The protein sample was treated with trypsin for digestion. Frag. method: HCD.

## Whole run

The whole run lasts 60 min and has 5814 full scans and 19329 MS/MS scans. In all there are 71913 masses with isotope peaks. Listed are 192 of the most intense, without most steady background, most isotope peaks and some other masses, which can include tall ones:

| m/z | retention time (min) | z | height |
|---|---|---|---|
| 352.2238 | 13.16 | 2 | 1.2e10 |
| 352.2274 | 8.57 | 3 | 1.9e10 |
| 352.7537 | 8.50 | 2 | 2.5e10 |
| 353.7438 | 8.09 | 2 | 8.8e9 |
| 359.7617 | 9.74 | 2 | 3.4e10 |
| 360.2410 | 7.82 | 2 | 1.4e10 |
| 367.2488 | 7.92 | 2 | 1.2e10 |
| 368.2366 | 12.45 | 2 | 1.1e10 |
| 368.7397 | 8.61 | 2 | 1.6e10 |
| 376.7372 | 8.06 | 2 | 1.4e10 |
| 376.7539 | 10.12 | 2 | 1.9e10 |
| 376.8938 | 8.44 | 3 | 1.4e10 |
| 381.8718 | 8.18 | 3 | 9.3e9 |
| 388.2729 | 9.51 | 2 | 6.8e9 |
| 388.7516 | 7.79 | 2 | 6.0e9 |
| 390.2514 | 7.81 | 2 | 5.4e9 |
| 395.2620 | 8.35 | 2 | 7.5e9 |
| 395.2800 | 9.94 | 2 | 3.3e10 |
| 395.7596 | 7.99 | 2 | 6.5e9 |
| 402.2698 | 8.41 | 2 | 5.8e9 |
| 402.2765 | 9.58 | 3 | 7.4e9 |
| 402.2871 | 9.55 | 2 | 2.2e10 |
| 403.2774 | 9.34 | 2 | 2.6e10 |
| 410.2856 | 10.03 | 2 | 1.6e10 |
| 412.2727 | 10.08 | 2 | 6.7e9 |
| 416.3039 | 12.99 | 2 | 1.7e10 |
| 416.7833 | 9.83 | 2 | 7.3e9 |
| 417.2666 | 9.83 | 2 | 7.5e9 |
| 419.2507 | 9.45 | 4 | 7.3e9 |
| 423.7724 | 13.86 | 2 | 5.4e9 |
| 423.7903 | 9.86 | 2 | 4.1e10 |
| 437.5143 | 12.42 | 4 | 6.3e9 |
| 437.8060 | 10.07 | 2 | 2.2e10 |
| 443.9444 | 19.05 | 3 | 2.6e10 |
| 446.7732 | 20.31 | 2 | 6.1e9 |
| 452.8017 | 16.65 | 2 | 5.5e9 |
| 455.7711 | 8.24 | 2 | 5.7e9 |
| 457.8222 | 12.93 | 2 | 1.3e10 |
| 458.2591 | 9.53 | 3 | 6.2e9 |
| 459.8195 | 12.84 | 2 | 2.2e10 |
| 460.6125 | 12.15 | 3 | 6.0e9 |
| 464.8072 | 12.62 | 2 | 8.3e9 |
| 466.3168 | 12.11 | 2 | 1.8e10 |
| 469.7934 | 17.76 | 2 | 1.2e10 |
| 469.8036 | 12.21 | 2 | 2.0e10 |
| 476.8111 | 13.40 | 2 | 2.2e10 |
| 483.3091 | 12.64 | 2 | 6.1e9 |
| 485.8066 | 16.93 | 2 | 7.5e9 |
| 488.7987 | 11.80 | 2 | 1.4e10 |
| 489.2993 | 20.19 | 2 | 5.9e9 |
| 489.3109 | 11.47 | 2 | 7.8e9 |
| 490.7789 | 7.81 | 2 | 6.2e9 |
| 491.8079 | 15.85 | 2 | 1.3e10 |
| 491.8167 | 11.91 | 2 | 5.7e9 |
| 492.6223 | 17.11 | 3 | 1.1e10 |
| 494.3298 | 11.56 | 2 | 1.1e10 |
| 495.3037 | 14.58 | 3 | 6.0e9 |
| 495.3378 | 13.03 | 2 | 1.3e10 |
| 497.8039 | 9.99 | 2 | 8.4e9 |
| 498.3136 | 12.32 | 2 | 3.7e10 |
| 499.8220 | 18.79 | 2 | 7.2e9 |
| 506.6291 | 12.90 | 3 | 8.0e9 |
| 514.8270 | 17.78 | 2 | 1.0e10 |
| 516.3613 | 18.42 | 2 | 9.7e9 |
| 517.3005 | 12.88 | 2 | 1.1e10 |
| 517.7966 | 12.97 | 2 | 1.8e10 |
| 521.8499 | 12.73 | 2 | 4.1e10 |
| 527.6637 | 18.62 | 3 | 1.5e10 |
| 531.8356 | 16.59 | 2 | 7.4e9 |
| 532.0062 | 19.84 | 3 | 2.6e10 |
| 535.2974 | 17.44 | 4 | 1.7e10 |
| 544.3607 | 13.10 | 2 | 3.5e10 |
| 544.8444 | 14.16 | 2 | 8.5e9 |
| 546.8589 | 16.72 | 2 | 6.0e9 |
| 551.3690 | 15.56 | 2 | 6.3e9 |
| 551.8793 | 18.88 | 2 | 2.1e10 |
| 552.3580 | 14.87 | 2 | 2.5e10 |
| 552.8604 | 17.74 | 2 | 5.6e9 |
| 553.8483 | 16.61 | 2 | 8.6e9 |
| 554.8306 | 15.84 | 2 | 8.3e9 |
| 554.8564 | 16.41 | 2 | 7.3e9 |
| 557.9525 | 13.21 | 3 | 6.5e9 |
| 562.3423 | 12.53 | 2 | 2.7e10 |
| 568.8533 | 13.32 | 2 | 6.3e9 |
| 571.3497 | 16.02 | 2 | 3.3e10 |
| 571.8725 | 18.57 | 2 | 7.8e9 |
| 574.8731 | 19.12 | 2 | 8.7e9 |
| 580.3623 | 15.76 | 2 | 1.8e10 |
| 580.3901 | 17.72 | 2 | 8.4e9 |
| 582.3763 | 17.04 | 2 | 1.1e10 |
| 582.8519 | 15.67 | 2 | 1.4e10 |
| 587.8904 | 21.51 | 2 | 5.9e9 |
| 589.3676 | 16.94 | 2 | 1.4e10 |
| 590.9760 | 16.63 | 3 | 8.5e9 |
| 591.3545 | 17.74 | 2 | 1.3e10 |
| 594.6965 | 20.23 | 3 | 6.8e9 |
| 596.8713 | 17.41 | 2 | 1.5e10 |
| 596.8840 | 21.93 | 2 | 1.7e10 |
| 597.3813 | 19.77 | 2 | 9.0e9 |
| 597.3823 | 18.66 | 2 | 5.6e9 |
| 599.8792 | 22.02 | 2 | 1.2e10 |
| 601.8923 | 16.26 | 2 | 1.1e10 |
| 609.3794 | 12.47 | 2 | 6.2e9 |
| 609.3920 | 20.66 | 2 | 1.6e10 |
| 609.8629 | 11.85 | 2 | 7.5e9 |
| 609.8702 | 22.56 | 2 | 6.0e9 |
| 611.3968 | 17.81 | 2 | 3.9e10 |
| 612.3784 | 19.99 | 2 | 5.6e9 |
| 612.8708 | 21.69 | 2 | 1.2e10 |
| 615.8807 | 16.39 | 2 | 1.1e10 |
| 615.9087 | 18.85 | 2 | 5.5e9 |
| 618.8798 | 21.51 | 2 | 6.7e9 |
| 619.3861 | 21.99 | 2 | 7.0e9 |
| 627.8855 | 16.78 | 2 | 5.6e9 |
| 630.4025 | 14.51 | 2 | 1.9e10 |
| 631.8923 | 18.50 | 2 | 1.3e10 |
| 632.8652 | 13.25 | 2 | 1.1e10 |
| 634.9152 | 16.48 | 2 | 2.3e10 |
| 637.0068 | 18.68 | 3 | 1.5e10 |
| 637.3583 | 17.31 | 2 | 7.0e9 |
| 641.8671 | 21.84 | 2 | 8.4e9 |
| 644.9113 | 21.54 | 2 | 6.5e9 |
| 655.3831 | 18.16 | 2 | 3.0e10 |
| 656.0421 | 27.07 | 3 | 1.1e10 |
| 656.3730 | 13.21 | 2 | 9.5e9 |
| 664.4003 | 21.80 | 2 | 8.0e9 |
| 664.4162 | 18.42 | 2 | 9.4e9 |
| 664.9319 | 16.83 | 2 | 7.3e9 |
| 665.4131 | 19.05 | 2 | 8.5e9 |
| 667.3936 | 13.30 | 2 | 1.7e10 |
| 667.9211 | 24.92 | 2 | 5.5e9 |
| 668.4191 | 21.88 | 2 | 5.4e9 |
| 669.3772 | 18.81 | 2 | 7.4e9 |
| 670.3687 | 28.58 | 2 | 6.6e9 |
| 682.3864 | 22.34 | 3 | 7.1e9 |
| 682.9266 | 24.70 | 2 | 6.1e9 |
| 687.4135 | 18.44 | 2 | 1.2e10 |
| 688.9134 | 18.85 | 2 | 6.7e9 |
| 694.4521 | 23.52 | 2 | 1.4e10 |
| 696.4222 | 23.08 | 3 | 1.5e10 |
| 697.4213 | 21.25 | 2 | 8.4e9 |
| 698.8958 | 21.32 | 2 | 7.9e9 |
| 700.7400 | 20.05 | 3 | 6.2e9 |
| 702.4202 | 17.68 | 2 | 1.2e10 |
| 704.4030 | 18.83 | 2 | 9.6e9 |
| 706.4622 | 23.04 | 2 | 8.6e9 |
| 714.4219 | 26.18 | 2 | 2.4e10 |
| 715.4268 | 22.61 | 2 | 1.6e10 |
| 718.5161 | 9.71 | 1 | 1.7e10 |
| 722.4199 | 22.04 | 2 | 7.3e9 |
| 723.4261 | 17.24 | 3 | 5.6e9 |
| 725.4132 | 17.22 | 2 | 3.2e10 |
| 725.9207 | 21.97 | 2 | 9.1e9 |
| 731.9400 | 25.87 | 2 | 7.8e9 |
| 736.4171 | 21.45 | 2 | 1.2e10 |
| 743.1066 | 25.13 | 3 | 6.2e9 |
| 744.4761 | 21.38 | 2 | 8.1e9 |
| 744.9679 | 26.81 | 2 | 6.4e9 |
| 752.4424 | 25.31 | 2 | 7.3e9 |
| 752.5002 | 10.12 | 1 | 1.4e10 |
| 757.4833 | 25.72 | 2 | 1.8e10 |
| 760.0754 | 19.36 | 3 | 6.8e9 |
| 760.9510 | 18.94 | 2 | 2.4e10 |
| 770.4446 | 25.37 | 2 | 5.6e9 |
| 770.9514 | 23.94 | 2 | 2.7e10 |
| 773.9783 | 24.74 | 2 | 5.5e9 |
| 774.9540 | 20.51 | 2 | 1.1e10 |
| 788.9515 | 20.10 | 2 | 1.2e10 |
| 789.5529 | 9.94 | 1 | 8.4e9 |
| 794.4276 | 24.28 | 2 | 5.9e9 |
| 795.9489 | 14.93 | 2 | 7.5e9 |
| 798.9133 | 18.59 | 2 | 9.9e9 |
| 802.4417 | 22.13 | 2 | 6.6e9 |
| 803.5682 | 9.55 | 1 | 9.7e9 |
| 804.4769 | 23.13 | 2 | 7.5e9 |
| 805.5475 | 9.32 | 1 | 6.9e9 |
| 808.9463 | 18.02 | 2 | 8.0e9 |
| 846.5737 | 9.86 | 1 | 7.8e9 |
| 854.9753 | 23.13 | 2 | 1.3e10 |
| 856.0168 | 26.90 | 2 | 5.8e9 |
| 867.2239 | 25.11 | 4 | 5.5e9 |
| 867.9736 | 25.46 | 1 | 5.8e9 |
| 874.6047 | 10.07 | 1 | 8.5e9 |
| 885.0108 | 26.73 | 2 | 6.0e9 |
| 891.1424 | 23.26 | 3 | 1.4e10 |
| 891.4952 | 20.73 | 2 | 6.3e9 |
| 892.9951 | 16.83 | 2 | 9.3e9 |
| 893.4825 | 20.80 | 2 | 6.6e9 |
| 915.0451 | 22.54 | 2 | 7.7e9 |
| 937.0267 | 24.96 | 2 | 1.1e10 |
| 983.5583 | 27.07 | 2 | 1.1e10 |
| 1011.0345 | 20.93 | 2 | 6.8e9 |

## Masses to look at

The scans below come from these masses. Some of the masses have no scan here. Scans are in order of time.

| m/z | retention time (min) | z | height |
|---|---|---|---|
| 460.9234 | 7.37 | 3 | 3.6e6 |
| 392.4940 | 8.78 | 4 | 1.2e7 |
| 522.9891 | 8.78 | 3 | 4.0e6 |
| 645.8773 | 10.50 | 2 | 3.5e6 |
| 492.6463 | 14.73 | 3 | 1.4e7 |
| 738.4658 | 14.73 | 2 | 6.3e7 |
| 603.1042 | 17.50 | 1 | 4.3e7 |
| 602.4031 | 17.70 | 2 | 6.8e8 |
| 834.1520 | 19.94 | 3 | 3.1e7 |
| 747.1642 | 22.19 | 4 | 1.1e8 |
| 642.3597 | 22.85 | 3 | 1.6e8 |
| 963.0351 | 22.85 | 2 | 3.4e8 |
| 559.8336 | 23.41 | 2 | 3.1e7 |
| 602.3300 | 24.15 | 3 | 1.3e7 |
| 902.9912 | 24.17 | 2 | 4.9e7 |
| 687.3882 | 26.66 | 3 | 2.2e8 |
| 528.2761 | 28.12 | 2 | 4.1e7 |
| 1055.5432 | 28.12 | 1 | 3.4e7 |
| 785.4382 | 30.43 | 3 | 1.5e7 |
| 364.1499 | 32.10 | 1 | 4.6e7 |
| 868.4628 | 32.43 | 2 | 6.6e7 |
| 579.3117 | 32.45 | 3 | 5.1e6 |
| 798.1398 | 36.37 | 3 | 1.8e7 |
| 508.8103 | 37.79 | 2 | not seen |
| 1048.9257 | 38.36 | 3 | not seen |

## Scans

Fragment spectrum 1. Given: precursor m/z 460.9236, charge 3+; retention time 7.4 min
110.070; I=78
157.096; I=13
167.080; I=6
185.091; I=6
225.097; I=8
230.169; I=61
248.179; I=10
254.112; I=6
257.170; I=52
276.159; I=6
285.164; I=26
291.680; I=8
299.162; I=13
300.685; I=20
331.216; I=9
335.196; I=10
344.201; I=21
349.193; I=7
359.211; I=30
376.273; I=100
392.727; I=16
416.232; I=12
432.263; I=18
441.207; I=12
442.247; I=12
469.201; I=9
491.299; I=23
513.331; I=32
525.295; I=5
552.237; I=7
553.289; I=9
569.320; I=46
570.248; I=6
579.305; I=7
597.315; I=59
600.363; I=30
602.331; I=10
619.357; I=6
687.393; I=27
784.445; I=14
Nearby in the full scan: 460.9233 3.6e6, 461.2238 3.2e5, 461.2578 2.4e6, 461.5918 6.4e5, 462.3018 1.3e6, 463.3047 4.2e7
Ranked matches:
1. (+229.16)-ETHPSSHK(+229.16), probability 99%
Peaks accounted for: 110.070 (imm. H), 157.096 (internal PS-CO), 167.080 (internal PS-H2O), 185.091 (internal PS), 225.097 (internal SH), 230.169 (tag ion), 257.170 (y2(2+)), 291.680 (y3-H2O(2+)), 299.162 (b3(2+)), 300.685 (y3(2+)), 331.216 (a1), 335.196 (y4-H2O(2+)), 344.201 (y4(2+)), 359.211 (b1), 376.273 (y1), 392.727 (y5(2+)), 432.263 (a2), 442.247 (b2-H2O), 513.331 (y2), 569.320 (a3), 579.305 (b3-H2O), 597.315 (b3), 600.363 (y3), 687.393 (y4), 784.445 (y5)

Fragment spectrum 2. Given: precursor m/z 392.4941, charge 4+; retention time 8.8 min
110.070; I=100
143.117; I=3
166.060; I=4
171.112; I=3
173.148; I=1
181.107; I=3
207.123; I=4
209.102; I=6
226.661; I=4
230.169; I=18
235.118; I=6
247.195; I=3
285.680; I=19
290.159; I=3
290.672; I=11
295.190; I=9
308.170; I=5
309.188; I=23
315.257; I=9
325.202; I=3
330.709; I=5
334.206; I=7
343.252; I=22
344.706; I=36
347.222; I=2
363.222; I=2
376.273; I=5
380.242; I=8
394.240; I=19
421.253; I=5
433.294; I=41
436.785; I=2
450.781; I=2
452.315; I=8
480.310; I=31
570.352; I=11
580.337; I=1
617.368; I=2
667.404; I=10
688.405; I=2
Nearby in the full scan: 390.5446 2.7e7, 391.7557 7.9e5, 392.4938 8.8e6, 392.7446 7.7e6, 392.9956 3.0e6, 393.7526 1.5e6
Ranked matches:
1. (+229.16)-LHHAVIPHGK(+229.16), probability 99%
Peaks accounted for: 110.070 (imm. H), 143.117 (internal AV-CO), 171.112 (internal AV), 181.107 (internal HA-CO), 207.123 (internal PH-CO), 209.102 (internal HA), 230.169 (tag ion), 235.118 (internal PH), 285.680 (y3(2+)), 308.170 (internal HAV), 309.188 (b3(2+)), 315.257 (a1), 334.206 (y4(2+)), 343.252 (b1), 344.706 (b4(2+)), 363.222 (y8(3+)), 376.273 (y1), 394.240 (b5(2+)), 421.253 (internal HAVI), 433.294 (y2), 450.781 (b6(2+)), 452.315 (a2), 480.310 (b2), 570.352 (y3), 617.368 (b3), 667.404 (y4), 688.405 (b4)

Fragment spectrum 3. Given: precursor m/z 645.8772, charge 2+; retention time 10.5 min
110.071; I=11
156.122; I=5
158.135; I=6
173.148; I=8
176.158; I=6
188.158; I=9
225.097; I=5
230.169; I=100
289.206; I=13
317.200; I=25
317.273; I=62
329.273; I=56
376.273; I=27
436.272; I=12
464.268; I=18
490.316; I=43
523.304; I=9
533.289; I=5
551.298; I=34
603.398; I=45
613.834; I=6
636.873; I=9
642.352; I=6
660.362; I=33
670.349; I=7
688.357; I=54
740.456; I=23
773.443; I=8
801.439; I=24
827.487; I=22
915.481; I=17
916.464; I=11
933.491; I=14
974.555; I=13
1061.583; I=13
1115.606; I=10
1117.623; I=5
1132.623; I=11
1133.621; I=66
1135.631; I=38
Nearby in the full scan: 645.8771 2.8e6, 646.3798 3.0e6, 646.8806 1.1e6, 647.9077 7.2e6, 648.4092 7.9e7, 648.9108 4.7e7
Ranked matches:
1. (+229.16)-SFSHLNK(+229.16), probability 75%
Peaks accounted for: 110.071 (imm. H), 225.097 (internal SH), 230.169 (tag ion), 289.206 (a1), 317.200 (b1), 376.273 (y1), 436.272 (a2), 464.268 (b2), 490.316 (y2), 523.304 (a3), 533.289 (b3-H2O), 551.298 (b3), 603.398 (y3), 636.873 (prec-H2O(2+)), 660.362 (a4), 670.349 (b4-H2O), 688.357 (b4), 740.456 (y4), 773.443 (a5), 801.439 (b5), 827.487 (y5), 915.481 (b6), 974.555 (y6)

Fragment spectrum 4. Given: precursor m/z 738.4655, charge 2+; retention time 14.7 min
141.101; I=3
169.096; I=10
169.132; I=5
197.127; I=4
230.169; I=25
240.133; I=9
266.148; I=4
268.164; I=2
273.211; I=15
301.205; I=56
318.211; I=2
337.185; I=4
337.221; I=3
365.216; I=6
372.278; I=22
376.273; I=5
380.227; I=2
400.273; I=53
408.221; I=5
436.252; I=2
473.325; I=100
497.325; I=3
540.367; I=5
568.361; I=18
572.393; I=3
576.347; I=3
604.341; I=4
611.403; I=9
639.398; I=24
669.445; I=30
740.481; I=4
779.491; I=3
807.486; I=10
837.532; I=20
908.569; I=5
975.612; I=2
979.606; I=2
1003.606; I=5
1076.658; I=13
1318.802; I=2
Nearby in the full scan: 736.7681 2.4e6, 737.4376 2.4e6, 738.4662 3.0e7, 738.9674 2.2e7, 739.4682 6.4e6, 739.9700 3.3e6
Ranked matches:
1. (+229.16)-AVPAAPAPVPK(+229.16), probability 99%
Peaks accounted for: 141.101 (internal PA-CO), 169.096 (internal PA), 169.132 (internal VP-CO), 197.127 (internal VP), 230.169 (tag ion), 240.133 (internal PAA), 266.148 (internal PAP), 268.164 (internal VPA), 273.211 (a1), 301.205 (b1), 337.185 (internal PAAP), 365.216 (internal PAPV), 372.278 (a2), 376.273 (y1), 400.273 (b2), 408.221 (internal PAAPA), 473.325 (y2), 497.325 (b3), 540.367 (a4), 568.361 (b4), 572.393 (y3), 611.403 (a5), 639.398 (b5), 669.445 (y4), 740.481 (y5), 779.491 (a7), 807.486 (b7), 837.532 (y6), 908.569 (y7), 975.612 (a9), 979.606 (y8), 1003.606 (b9), 1076.658 (y9)

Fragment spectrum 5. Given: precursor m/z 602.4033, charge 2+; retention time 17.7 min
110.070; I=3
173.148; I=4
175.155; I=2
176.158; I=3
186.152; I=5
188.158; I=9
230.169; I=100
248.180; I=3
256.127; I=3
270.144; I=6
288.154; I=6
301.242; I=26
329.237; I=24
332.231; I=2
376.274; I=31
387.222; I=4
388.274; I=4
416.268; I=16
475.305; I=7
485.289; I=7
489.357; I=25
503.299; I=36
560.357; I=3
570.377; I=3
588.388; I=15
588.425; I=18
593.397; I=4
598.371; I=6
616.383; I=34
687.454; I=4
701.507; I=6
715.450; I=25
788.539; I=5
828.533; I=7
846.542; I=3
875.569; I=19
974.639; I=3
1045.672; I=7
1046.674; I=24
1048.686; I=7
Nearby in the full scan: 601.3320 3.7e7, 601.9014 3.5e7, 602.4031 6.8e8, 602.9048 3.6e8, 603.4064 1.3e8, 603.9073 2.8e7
Ranked matches:
1. (+229.16)-VSSIVLK(+229.16), probability 99%
Peaks accounted for: 230.169 (tag ion), 270.144 (internal SSI-H2O), 288.154 (internal SSI), 301.242 (a1), 329.237 (b1), 376.274 (y1), 387.222 (internal SSIV), 388.274 (a2), 416.268 (b2), 475.305 (a3), 485.289 (b3-H2O), 489.357 (y2), 503.299 (b3), 588.388 (a4), 588.425 (y3), 593.397 (prec-H2O(2+)), 598.371 (b4-H2O), 616.383 (b4), 687.454 (a5), 701.507 (y4), 715.450 (b5), 788.539 (y5), 828.533 (b6), 875.569 (y6)

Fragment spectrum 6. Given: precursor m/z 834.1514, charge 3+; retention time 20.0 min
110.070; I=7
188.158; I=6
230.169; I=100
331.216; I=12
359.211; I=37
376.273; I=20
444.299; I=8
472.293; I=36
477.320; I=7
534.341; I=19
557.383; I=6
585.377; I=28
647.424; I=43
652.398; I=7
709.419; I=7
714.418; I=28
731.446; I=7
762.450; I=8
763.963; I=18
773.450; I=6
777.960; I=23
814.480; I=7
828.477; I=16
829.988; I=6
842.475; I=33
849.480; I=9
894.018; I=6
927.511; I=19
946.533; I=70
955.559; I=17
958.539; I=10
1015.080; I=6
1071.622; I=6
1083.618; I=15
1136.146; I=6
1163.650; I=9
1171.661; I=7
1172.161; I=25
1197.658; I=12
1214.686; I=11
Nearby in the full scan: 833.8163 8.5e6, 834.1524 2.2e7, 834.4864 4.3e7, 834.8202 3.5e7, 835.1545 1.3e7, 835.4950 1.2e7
Ranked matches:
1. (+229.16)-ELIEQLQNK(+229.16)PSDLGTK(+229.16), probability 99%
Peaks accounted for: 230.169 (tag ion), 331.216 (a1), 359.211 (b1), 376.273 (y1), 444.299 (a2), 472.293 (b2), 477.320 (y2), 534.341 (y3), 557.383 (a3), 585.377 (b3), 647.424 (y4), 652.398 (y8(2+)), 709.419 (y9(2+)), 714.418 (b4), 762.450 (y5), 773.450 (y10(2+)), 777.960 (b9(2+)), 814.480 (a5), 828.477 (prec-NH3(3+)), 829.988 (y11(2+)), 842.475 (b5), 849.480 (y6), 894.018 (y12(2+)), 927.511 (b12(2+)), 946.533 (y7), 955.559 (b6), 958.539 (y13(2+)), 1015.080 (y14(2+)), 1071.622 (y15(2+)), 1083.618 (b7), 1197.658 (b8)

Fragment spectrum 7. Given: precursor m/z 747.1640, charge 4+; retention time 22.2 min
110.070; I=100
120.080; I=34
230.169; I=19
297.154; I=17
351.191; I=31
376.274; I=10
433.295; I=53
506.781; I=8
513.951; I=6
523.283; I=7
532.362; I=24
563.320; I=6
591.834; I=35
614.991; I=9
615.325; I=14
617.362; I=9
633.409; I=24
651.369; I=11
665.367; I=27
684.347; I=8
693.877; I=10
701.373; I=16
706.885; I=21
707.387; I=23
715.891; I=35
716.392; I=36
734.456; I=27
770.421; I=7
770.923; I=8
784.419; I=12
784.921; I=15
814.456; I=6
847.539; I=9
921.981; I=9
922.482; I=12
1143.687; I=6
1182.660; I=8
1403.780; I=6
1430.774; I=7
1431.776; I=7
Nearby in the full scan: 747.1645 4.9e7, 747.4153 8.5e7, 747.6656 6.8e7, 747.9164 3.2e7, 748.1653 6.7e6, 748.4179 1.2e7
Ranked matches:
1. (+229.16)-ERADLPTLGFTHFQPAQLTTVGK(+229.16), probability 99%
Peaks accounted for: 110.070 (imm. H), 120.080 (imm. F), 230.169 (tag ion), 297.154 (internal QPA), 351.191 (b4(2+)), 376.274 (y1), 433.295 (y2), 506.781 (b7(2+)), 523.283 (b12(3+)), 532.362 (y3), 563.320 (b8(2+)), 591.834 (b9(2+)), 614.991 (b14(3+)), 615.325 (b14(3+)+i), 633.409 (y4), 665.367 (b10(2+)), 684.347 (b4-NH3), 701.373 (b4), 706.885 (b11-H2O(2+)), 707.387 (b11-H2O(2+)+i), 715.891 (b11(2+)), 716.392 (b11(2+)+i), 734.456 (y5), 784.419 (b12(2+)), 784.921 (b12(2+)+i), 814.456 (b5), 847.539 (y6), 921.981 (b14(2+)), 922.482 (b14(2+)+i), 1143.687 (y9), 1182.660 (b9), 1430.774 (b11), 1431.776 (b11+i)

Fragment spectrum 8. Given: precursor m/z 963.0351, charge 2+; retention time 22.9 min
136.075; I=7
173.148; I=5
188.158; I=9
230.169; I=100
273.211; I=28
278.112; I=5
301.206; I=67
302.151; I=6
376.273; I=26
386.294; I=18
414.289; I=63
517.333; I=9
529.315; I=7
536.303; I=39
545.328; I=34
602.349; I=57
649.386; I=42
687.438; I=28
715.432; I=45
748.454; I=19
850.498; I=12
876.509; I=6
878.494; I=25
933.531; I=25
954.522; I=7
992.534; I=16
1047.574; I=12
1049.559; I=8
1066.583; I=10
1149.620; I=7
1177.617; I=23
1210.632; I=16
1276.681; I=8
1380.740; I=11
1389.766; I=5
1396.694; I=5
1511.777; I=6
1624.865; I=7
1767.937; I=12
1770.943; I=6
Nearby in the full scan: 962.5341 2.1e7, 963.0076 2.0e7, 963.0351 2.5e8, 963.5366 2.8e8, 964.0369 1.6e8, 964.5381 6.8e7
Ranked matches:
1. (+229.16)-ALMGLYNGQVLC(+57.02)K(+229.16), probability 99%
Peaks accounted for: 136.075 (imm. Y), 230.169 (tag ion), 273.211 (a1), 278.112 (internal YN), 301.206 (b1), 302.151 (internal LMG), 376.273 (y1), 386.294 (a2), 414.289 (b2), 517.333 (a3), 536.303 (y2), 545.328 (b3), 602.349 (b4), 649.386 (y3), 687.438 (a5), 715.432 (b5), 748.454 (y4), 850.498 (a6), 876.509 (y5), 878.494 (b6), 933.531 (y6), 954.522 (prec-NH3(2+)), 992.534 (b7), 1047.574 (y7), 1049.559 (b8), 1149.620 (a9), 1177.617 (b9), 1210.632 (y8), 1276.681 (b10), 1380.740 (y10), 1389.766 (b11), 1511.777 (y11), 1624.865 (y12)

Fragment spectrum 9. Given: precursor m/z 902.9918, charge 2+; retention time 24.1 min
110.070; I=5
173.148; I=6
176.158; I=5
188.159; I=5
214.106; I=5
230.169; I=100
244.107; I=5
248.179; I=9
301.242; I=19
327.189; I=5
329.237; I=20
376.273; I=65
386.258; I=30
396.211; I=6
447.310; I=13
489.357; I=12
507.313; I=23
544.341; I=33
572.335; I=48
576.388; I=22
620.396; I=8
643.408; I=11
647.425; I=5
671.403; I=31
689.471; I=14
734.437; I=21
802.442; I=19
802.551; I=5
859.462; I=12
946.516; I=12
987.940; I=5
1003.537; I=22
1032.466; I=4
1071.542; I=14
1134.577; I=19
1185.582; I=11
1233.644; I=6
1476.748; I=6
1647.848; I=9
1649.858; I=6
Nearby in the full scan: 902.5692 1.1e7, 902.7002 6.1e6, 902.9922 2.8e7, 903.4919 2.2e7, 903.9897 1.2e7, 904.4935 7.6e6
Ranked matches:
1. (+229.16)-VGWVMGPDNIMK(+229.16), probability 99%
Peaks accounted for: 230.169 (tag ion), 244.107 (internal GW), 301.242 (a1), 329.237 (b1), 376.273 (y1), 386.258 (b2), 507.313 (y2), 544.341 (a3), 572.335 (b3), 620.396 (y3), 643.408 (a4), 671.403 (b4), 734.437 (y4), 802.442 (b5), 859.462 (b6), 946.516 (y6), 1003.537 (y7), 1071.542 (b8), 1134.577 (y8), 1185.582 (b9), 1233.644 (y9), 1476.748 (y11)

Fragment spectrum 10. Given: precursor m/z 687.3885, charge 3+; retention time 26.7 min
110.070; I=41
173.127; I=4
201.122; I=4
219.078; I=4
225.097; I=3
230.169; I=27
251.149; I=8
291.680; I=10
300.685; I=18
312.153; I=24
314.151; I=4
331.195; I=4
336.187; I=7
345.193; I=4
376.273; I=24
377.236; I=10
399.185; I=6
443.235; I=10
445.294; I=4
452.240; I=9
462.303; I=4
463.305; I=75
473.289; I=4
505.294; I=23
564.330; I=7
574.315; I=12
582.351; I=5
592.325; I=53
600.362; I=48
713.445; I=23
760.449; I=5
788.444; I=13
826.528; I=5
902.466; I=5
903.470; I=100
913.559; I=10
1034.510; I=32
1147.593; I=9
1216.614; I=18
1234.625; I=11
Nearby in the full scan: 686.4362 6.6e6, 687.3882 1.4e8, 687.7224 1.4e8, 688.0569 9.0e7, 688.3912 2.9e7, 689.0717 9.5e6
Ranked matches:
1. (+229.16)-FQSPVDMLSILHSK(+229.16), probability 99%
Peaks accounted for: 110.070 (imm. H), 173.127 (internal LS-CO), 201.122 (internal LS), 225.097 (internal HS), 230.169 (tag ion), 251.149 (internal LH), 291.680 (y3-H2O(2+)), 300.685 (y3(2+)), 312.153 (internal PVD), 376.273 (y1), 377.236 (b1), 399.185 (internal SPVD), 445.294 (y2-H2O), 463.305 (y2), 505.294 (b2), 564.330 (a3), 574.315 (b3-H2O), 582.351 (y3-H2O), 592.325 (b3), 600.362 (y3), 713.445 (y4), 760.449 (a5), 788.444 (b5), 826.528 (y5), 903.470 (b6), 913.559 (y6), 1034.510 (b7), 1147.593 (b8), 1216.614 (b9-H2O), 1234.625 (b9)

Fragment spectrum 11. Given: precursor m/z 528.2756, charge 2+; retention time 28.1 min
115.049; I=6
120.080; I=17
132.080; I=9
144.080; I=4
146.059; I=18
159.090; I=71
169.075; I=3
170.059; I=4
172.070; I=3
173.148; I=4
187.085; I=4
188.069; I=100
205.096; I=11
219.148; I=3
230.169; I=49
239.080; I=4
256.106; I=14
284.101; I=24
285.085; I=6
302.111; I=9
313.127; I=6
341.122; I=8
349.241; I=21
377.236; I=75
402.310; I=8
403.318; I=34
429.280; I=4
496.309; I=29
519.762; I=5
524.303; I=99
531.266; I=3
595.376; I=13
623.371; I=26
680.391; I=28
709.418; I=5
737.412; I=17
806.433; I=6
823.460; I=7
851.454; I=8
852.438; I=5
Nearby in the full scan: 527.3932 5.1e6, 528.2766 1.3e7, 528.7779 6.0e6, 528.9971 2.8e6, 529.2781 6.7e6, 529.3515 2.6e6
Ranked matches:
1. (+229.16)-FFVGGNW, probability 99%
Peaks accounted for: 115.049 (internal GG), 120.080 (imm. F), 159.090 (imm. W), 172.070 (internal GN), 187.085 (y1-H2O), 205.096 (y1), 230.169 (tag ion), 302.111 (y2-NH3), 349.241 (a1), 377.236 (b1), 496.309 (a2), 519.762 (prec-NH3(2+)), 524.303 (b2), 595.376 (a3), 623.371 (b3), 680.391 (b4), 709.418 (a5), 737.412 (b5), 823.460 (a6), 851.454 (b6)

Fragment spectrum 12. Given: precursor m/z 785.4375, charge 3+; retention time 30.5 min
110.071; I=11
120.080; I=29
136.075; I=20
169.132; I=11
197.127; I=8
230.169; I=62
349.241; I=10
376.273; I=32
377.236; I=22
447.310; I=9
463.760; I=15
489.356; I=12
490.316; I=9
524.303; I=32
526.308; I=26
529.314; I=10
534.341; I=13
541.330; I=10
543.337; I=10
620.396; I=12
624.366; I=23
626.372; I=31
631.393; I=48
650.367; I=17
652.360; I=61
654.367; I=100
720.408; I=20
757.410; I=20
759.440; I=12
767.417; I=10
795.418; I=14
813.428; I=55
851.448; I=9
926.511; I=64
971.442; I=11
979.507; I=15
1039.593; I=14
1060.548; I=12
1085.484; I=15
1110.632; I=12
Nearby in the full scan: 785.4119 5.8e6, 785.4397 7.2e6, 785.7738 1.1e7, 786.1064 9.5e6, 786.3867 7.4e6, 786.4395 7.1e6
Ranked matches:
1. (+229.16)-YVASYLLAALGGNSNPSAK(+229.16), probability 99%
Peaks accounted for: 136.075 (imm. Y), 230.169 (tag ion), 376.273 (y1), 447.310 (y2), 534.341 (y3), 631.393 (y4), 650.367 (b4), 795.418 (b5-H2O), 813.428 (b5), 926.511 (b6), 1039.593 (b7), 1060.548 (y9), 1110.632 (b8)

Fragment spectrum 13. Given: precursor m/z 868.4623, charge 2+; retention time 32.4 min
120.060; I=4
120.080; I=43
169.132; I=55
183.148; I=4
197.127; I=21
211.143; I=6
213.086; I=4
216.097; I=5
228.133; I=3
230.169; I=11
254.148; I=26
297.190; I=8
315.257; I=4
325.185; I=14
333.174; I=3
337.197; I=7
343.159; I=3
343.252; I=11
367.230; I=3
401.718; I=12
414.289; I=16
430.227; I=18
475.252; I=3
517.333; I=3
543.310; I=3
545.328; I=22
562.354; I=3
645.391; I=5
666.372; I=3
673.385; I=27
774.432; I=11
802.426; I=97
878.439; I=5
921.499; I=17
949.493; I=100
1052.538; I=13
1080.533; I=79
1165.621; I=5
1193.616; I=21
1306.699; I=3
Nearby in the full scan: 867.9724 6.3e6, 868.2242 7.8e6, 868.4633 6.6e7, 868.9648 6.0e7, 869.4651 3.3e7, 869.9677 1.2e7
Ranked matches:
1. (+229.16)-LAMQEFMILPVGAS, probability 99%
Peaks accounted for: 120.080 (imm. F), 169.132 (internal PV-CO), 183.148 (internal LP-CO), 197.127 (internal PV), 211.143 (internal LP), 216.097 (y3-H2O), 228.133 (internal VGA), 230.169 (tag ion), 254.148 (internal PVG), 315.257 (a1), 325.185 (internal PVGA), 333.174 (y4), 343.252 (b1), 367.230 (internal LPVG), 414.289 (b2), 430.227 (y5), 517.333 (a3), 543.310 (y6), 545.328 (b3), 645.391 (a4), 673.385 (b4), 774.432 (a5), 802.426 (b5), 921.499 (a6), 949.493 (b6), 1052.538 (a7), 1080.533 (b7), 1165.621 (a8), 1193.616 (b8), 1306.699 (b9)

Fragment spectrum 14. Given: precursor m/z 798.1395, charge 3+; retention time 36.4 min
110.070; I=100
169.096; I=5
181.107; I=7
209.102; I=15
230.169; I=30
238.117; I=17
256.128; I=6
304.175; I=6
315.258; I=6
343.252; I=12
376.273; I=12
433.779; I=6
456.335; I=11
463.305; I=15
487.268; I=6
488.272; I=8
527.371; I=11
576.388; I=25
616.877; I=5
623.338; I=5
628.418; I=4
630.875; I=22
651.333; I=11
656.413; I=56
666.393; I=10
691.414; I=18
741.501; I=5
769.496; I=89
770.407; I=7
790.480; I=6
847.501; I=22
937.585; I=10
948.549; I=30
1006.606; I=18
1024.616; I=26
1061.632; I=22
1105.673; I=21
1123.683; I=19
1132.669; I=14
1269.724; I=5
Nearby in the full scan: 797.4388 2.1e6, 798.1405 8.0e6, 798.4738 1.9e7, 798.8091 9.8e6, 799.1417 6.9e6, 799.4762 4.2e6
Ranked matches:
1. (+229.16)-LLAELPASVHALTGVDLSK(+229.16), probability 99%
Peaks accounted for: 110.070 (imm. H), 169.096 (internal PA), 181.107 (internal HA-CO), 209.102 (internal HA), 230.169 (tag ion), 238.117 (internal PAS-H2O), 256.128 (internal PAS), 315.258 (a1), 343.252 (b1), 376.273 (y1), 456.335 (b2), 463.305 (y2), 527.371 (b3), 576.388 (y3), 628.418 (a4), 630.875 (b10(2+)), 656.413 (b4), 666.393 (b11(2+)), 691.414 (y4), 741.501 (a5), 769.496 (b5), 790.480 (y5), 847.501 (y6), 937.585 (b7), 948.549 (y7), 1006.606 (b8-H2O), 1024.616 (b8), 1061.632 (y8), 1105.673 (b9-H2O), 1123.683 (b9), 1132.669 (y9), 1269.724 (y10)

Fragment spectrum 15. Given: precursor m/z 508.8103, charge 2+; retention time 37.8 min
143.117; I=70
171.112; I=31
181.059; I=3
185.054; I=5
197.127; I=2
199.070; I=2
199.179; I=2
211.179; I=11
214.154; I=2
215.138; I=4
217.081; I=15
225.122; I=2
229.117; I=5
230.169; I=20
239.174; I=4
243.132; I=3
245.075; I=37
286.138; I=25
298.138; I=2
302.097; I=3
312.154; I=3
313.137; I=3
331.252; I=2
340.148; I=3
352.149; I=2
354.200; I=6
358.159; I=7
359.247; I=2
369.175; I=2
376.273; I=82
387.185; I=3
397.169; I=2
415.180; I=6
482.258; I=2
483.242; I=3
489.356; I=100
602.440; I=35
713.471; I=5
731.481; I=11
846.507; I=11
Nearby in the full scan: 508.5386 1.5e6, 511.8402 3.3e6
Ranked matches:
1. (+42.01)-SGVELLK(+229.16), probability 50%
2. (+42.01)-SGVEILK(+229.16), probability 50%
These differ only by I and L, which have the same mass.
Peaks accounted for under the best match: 215.138 (internal EL-CO), 225.122 (internal EL-H2O), 229.117 (internal VE), 230.169 (tag ion), 243.132 (internal EL), 286.138 (b3), 359.247 (y1-NH3), 376.273 (y1), 387.185 (a4), 397.169 (b4-H2O), 415.180 (b4), 489.356 (y2), 602.440 (y3), 713.471 (y4-H2O), 731.481 (y4)

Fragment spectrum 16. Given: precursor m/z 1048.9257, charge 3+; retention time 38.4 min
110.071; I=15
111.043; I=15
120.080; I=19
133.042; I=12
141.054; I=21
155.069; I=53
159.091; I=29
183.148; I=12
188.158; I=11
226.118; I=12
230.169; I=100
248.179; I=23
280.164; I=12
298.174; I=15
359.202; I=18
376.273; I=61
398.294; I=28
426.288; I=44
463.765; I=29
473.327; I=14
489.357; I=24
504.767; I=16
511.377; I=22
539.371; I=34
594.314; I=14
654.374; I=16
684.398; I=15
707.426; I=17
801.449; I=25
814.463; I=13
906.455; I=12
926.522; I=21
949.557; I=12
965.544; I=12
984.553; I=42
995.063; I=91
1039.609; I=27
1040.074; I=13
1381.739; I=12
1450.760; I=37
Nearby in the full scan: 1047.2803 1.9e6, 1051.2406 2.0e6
Ranked matches:
1. (+229.16)-AHVFIELPLSISGVATPQQLFFSGK(+229.16), probability 60%
Peaks accounted for: 110.071 (imm. H), 120.080 (imm. F), 230.169 (tag ion), 376.273 (y1), 463.765 (b6(2+)), 684.398 (b4), 814.463 (y5), 926.522 (b6), 1039.609 (b7)

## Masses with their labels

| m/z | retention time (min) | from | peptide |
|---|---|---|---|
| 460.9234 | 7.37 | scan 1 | (+229.16)-ETHPSSHK(+229.16) |
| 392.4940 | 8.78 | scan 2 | (+229.16)-LHHAVIPHGK(+229.16) |
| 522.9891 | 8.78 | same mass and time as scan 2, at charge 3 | (+229.16)-LHHAVIPHGK(+229.16) |
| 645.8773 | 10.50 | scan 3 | (+229.16)-SFSHLNK(+229.16) (uncertain) |
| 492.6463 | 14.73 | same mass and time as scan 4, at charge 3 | (+229.16)-AVPAAPAPVPK(+229.16) |
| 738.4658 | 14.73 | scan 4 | (+229.16)-AVPAAPAPVPK(+229.16) |
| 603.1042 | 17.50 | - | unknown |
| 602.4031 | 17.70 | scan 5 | (+229.16)-VSSIVLK(+229.16) |
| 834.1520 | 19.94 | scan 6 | (+229.16)-ELIEQLQNK(+229.16)PSDLGTK(+229.16) |
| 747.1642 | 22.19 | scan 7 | (+229.16)-ERADLPTLGFTHFQPAQLTTVGK(+229.16) |
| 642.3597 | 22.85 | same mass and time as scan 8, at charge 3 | (+229.16)-ALMGLYNGQVLC(+57.02)K(+229.16) |
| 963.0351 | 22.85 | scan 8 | (+229.16)-ALMGLYNGQVLC(+57.02)K(+229.16) |
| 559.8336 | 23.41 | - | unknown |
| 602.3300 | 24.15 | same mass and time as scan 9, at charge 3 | (+229.16)-VGWVMGPDNIMK(+229.16) |
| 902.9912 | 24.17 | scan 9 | (+229.16)-VGWVMGPDNIMK(+229.16) |
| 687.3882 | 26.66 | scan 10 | (+229.16)-FQSPVDMLSILHSK(+229.16) |
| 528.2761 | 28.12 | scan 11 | (+229.16)-FFVGGNW |
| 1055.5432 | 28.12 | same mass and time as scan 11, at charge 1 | (+229.16)-FFVGGNW |
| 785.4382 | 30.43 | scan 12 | (+229.16)-YVASYLLAALGGNSNPSAK(+229.16) |
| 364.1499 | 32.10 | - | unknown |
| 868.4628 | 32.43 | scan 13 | (+229.16)-LAMQEFMILPVGAS |
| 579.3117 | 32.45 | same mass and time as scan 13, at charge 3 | (+229.16)-LAMQEFMILPVGAS |
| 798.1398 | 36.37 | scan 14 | (+229.16)-LLAELPASVHALTGVDLSK(+229.16) |
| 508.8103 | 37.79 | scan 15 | (+42.01)-SGVELLK(+229.16) (I or L uncertain) |
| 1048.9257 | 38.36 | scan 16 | (+229.16)-AHVFIELPLSISGVATPQQLFFSGK(+229.16) (uncertain) |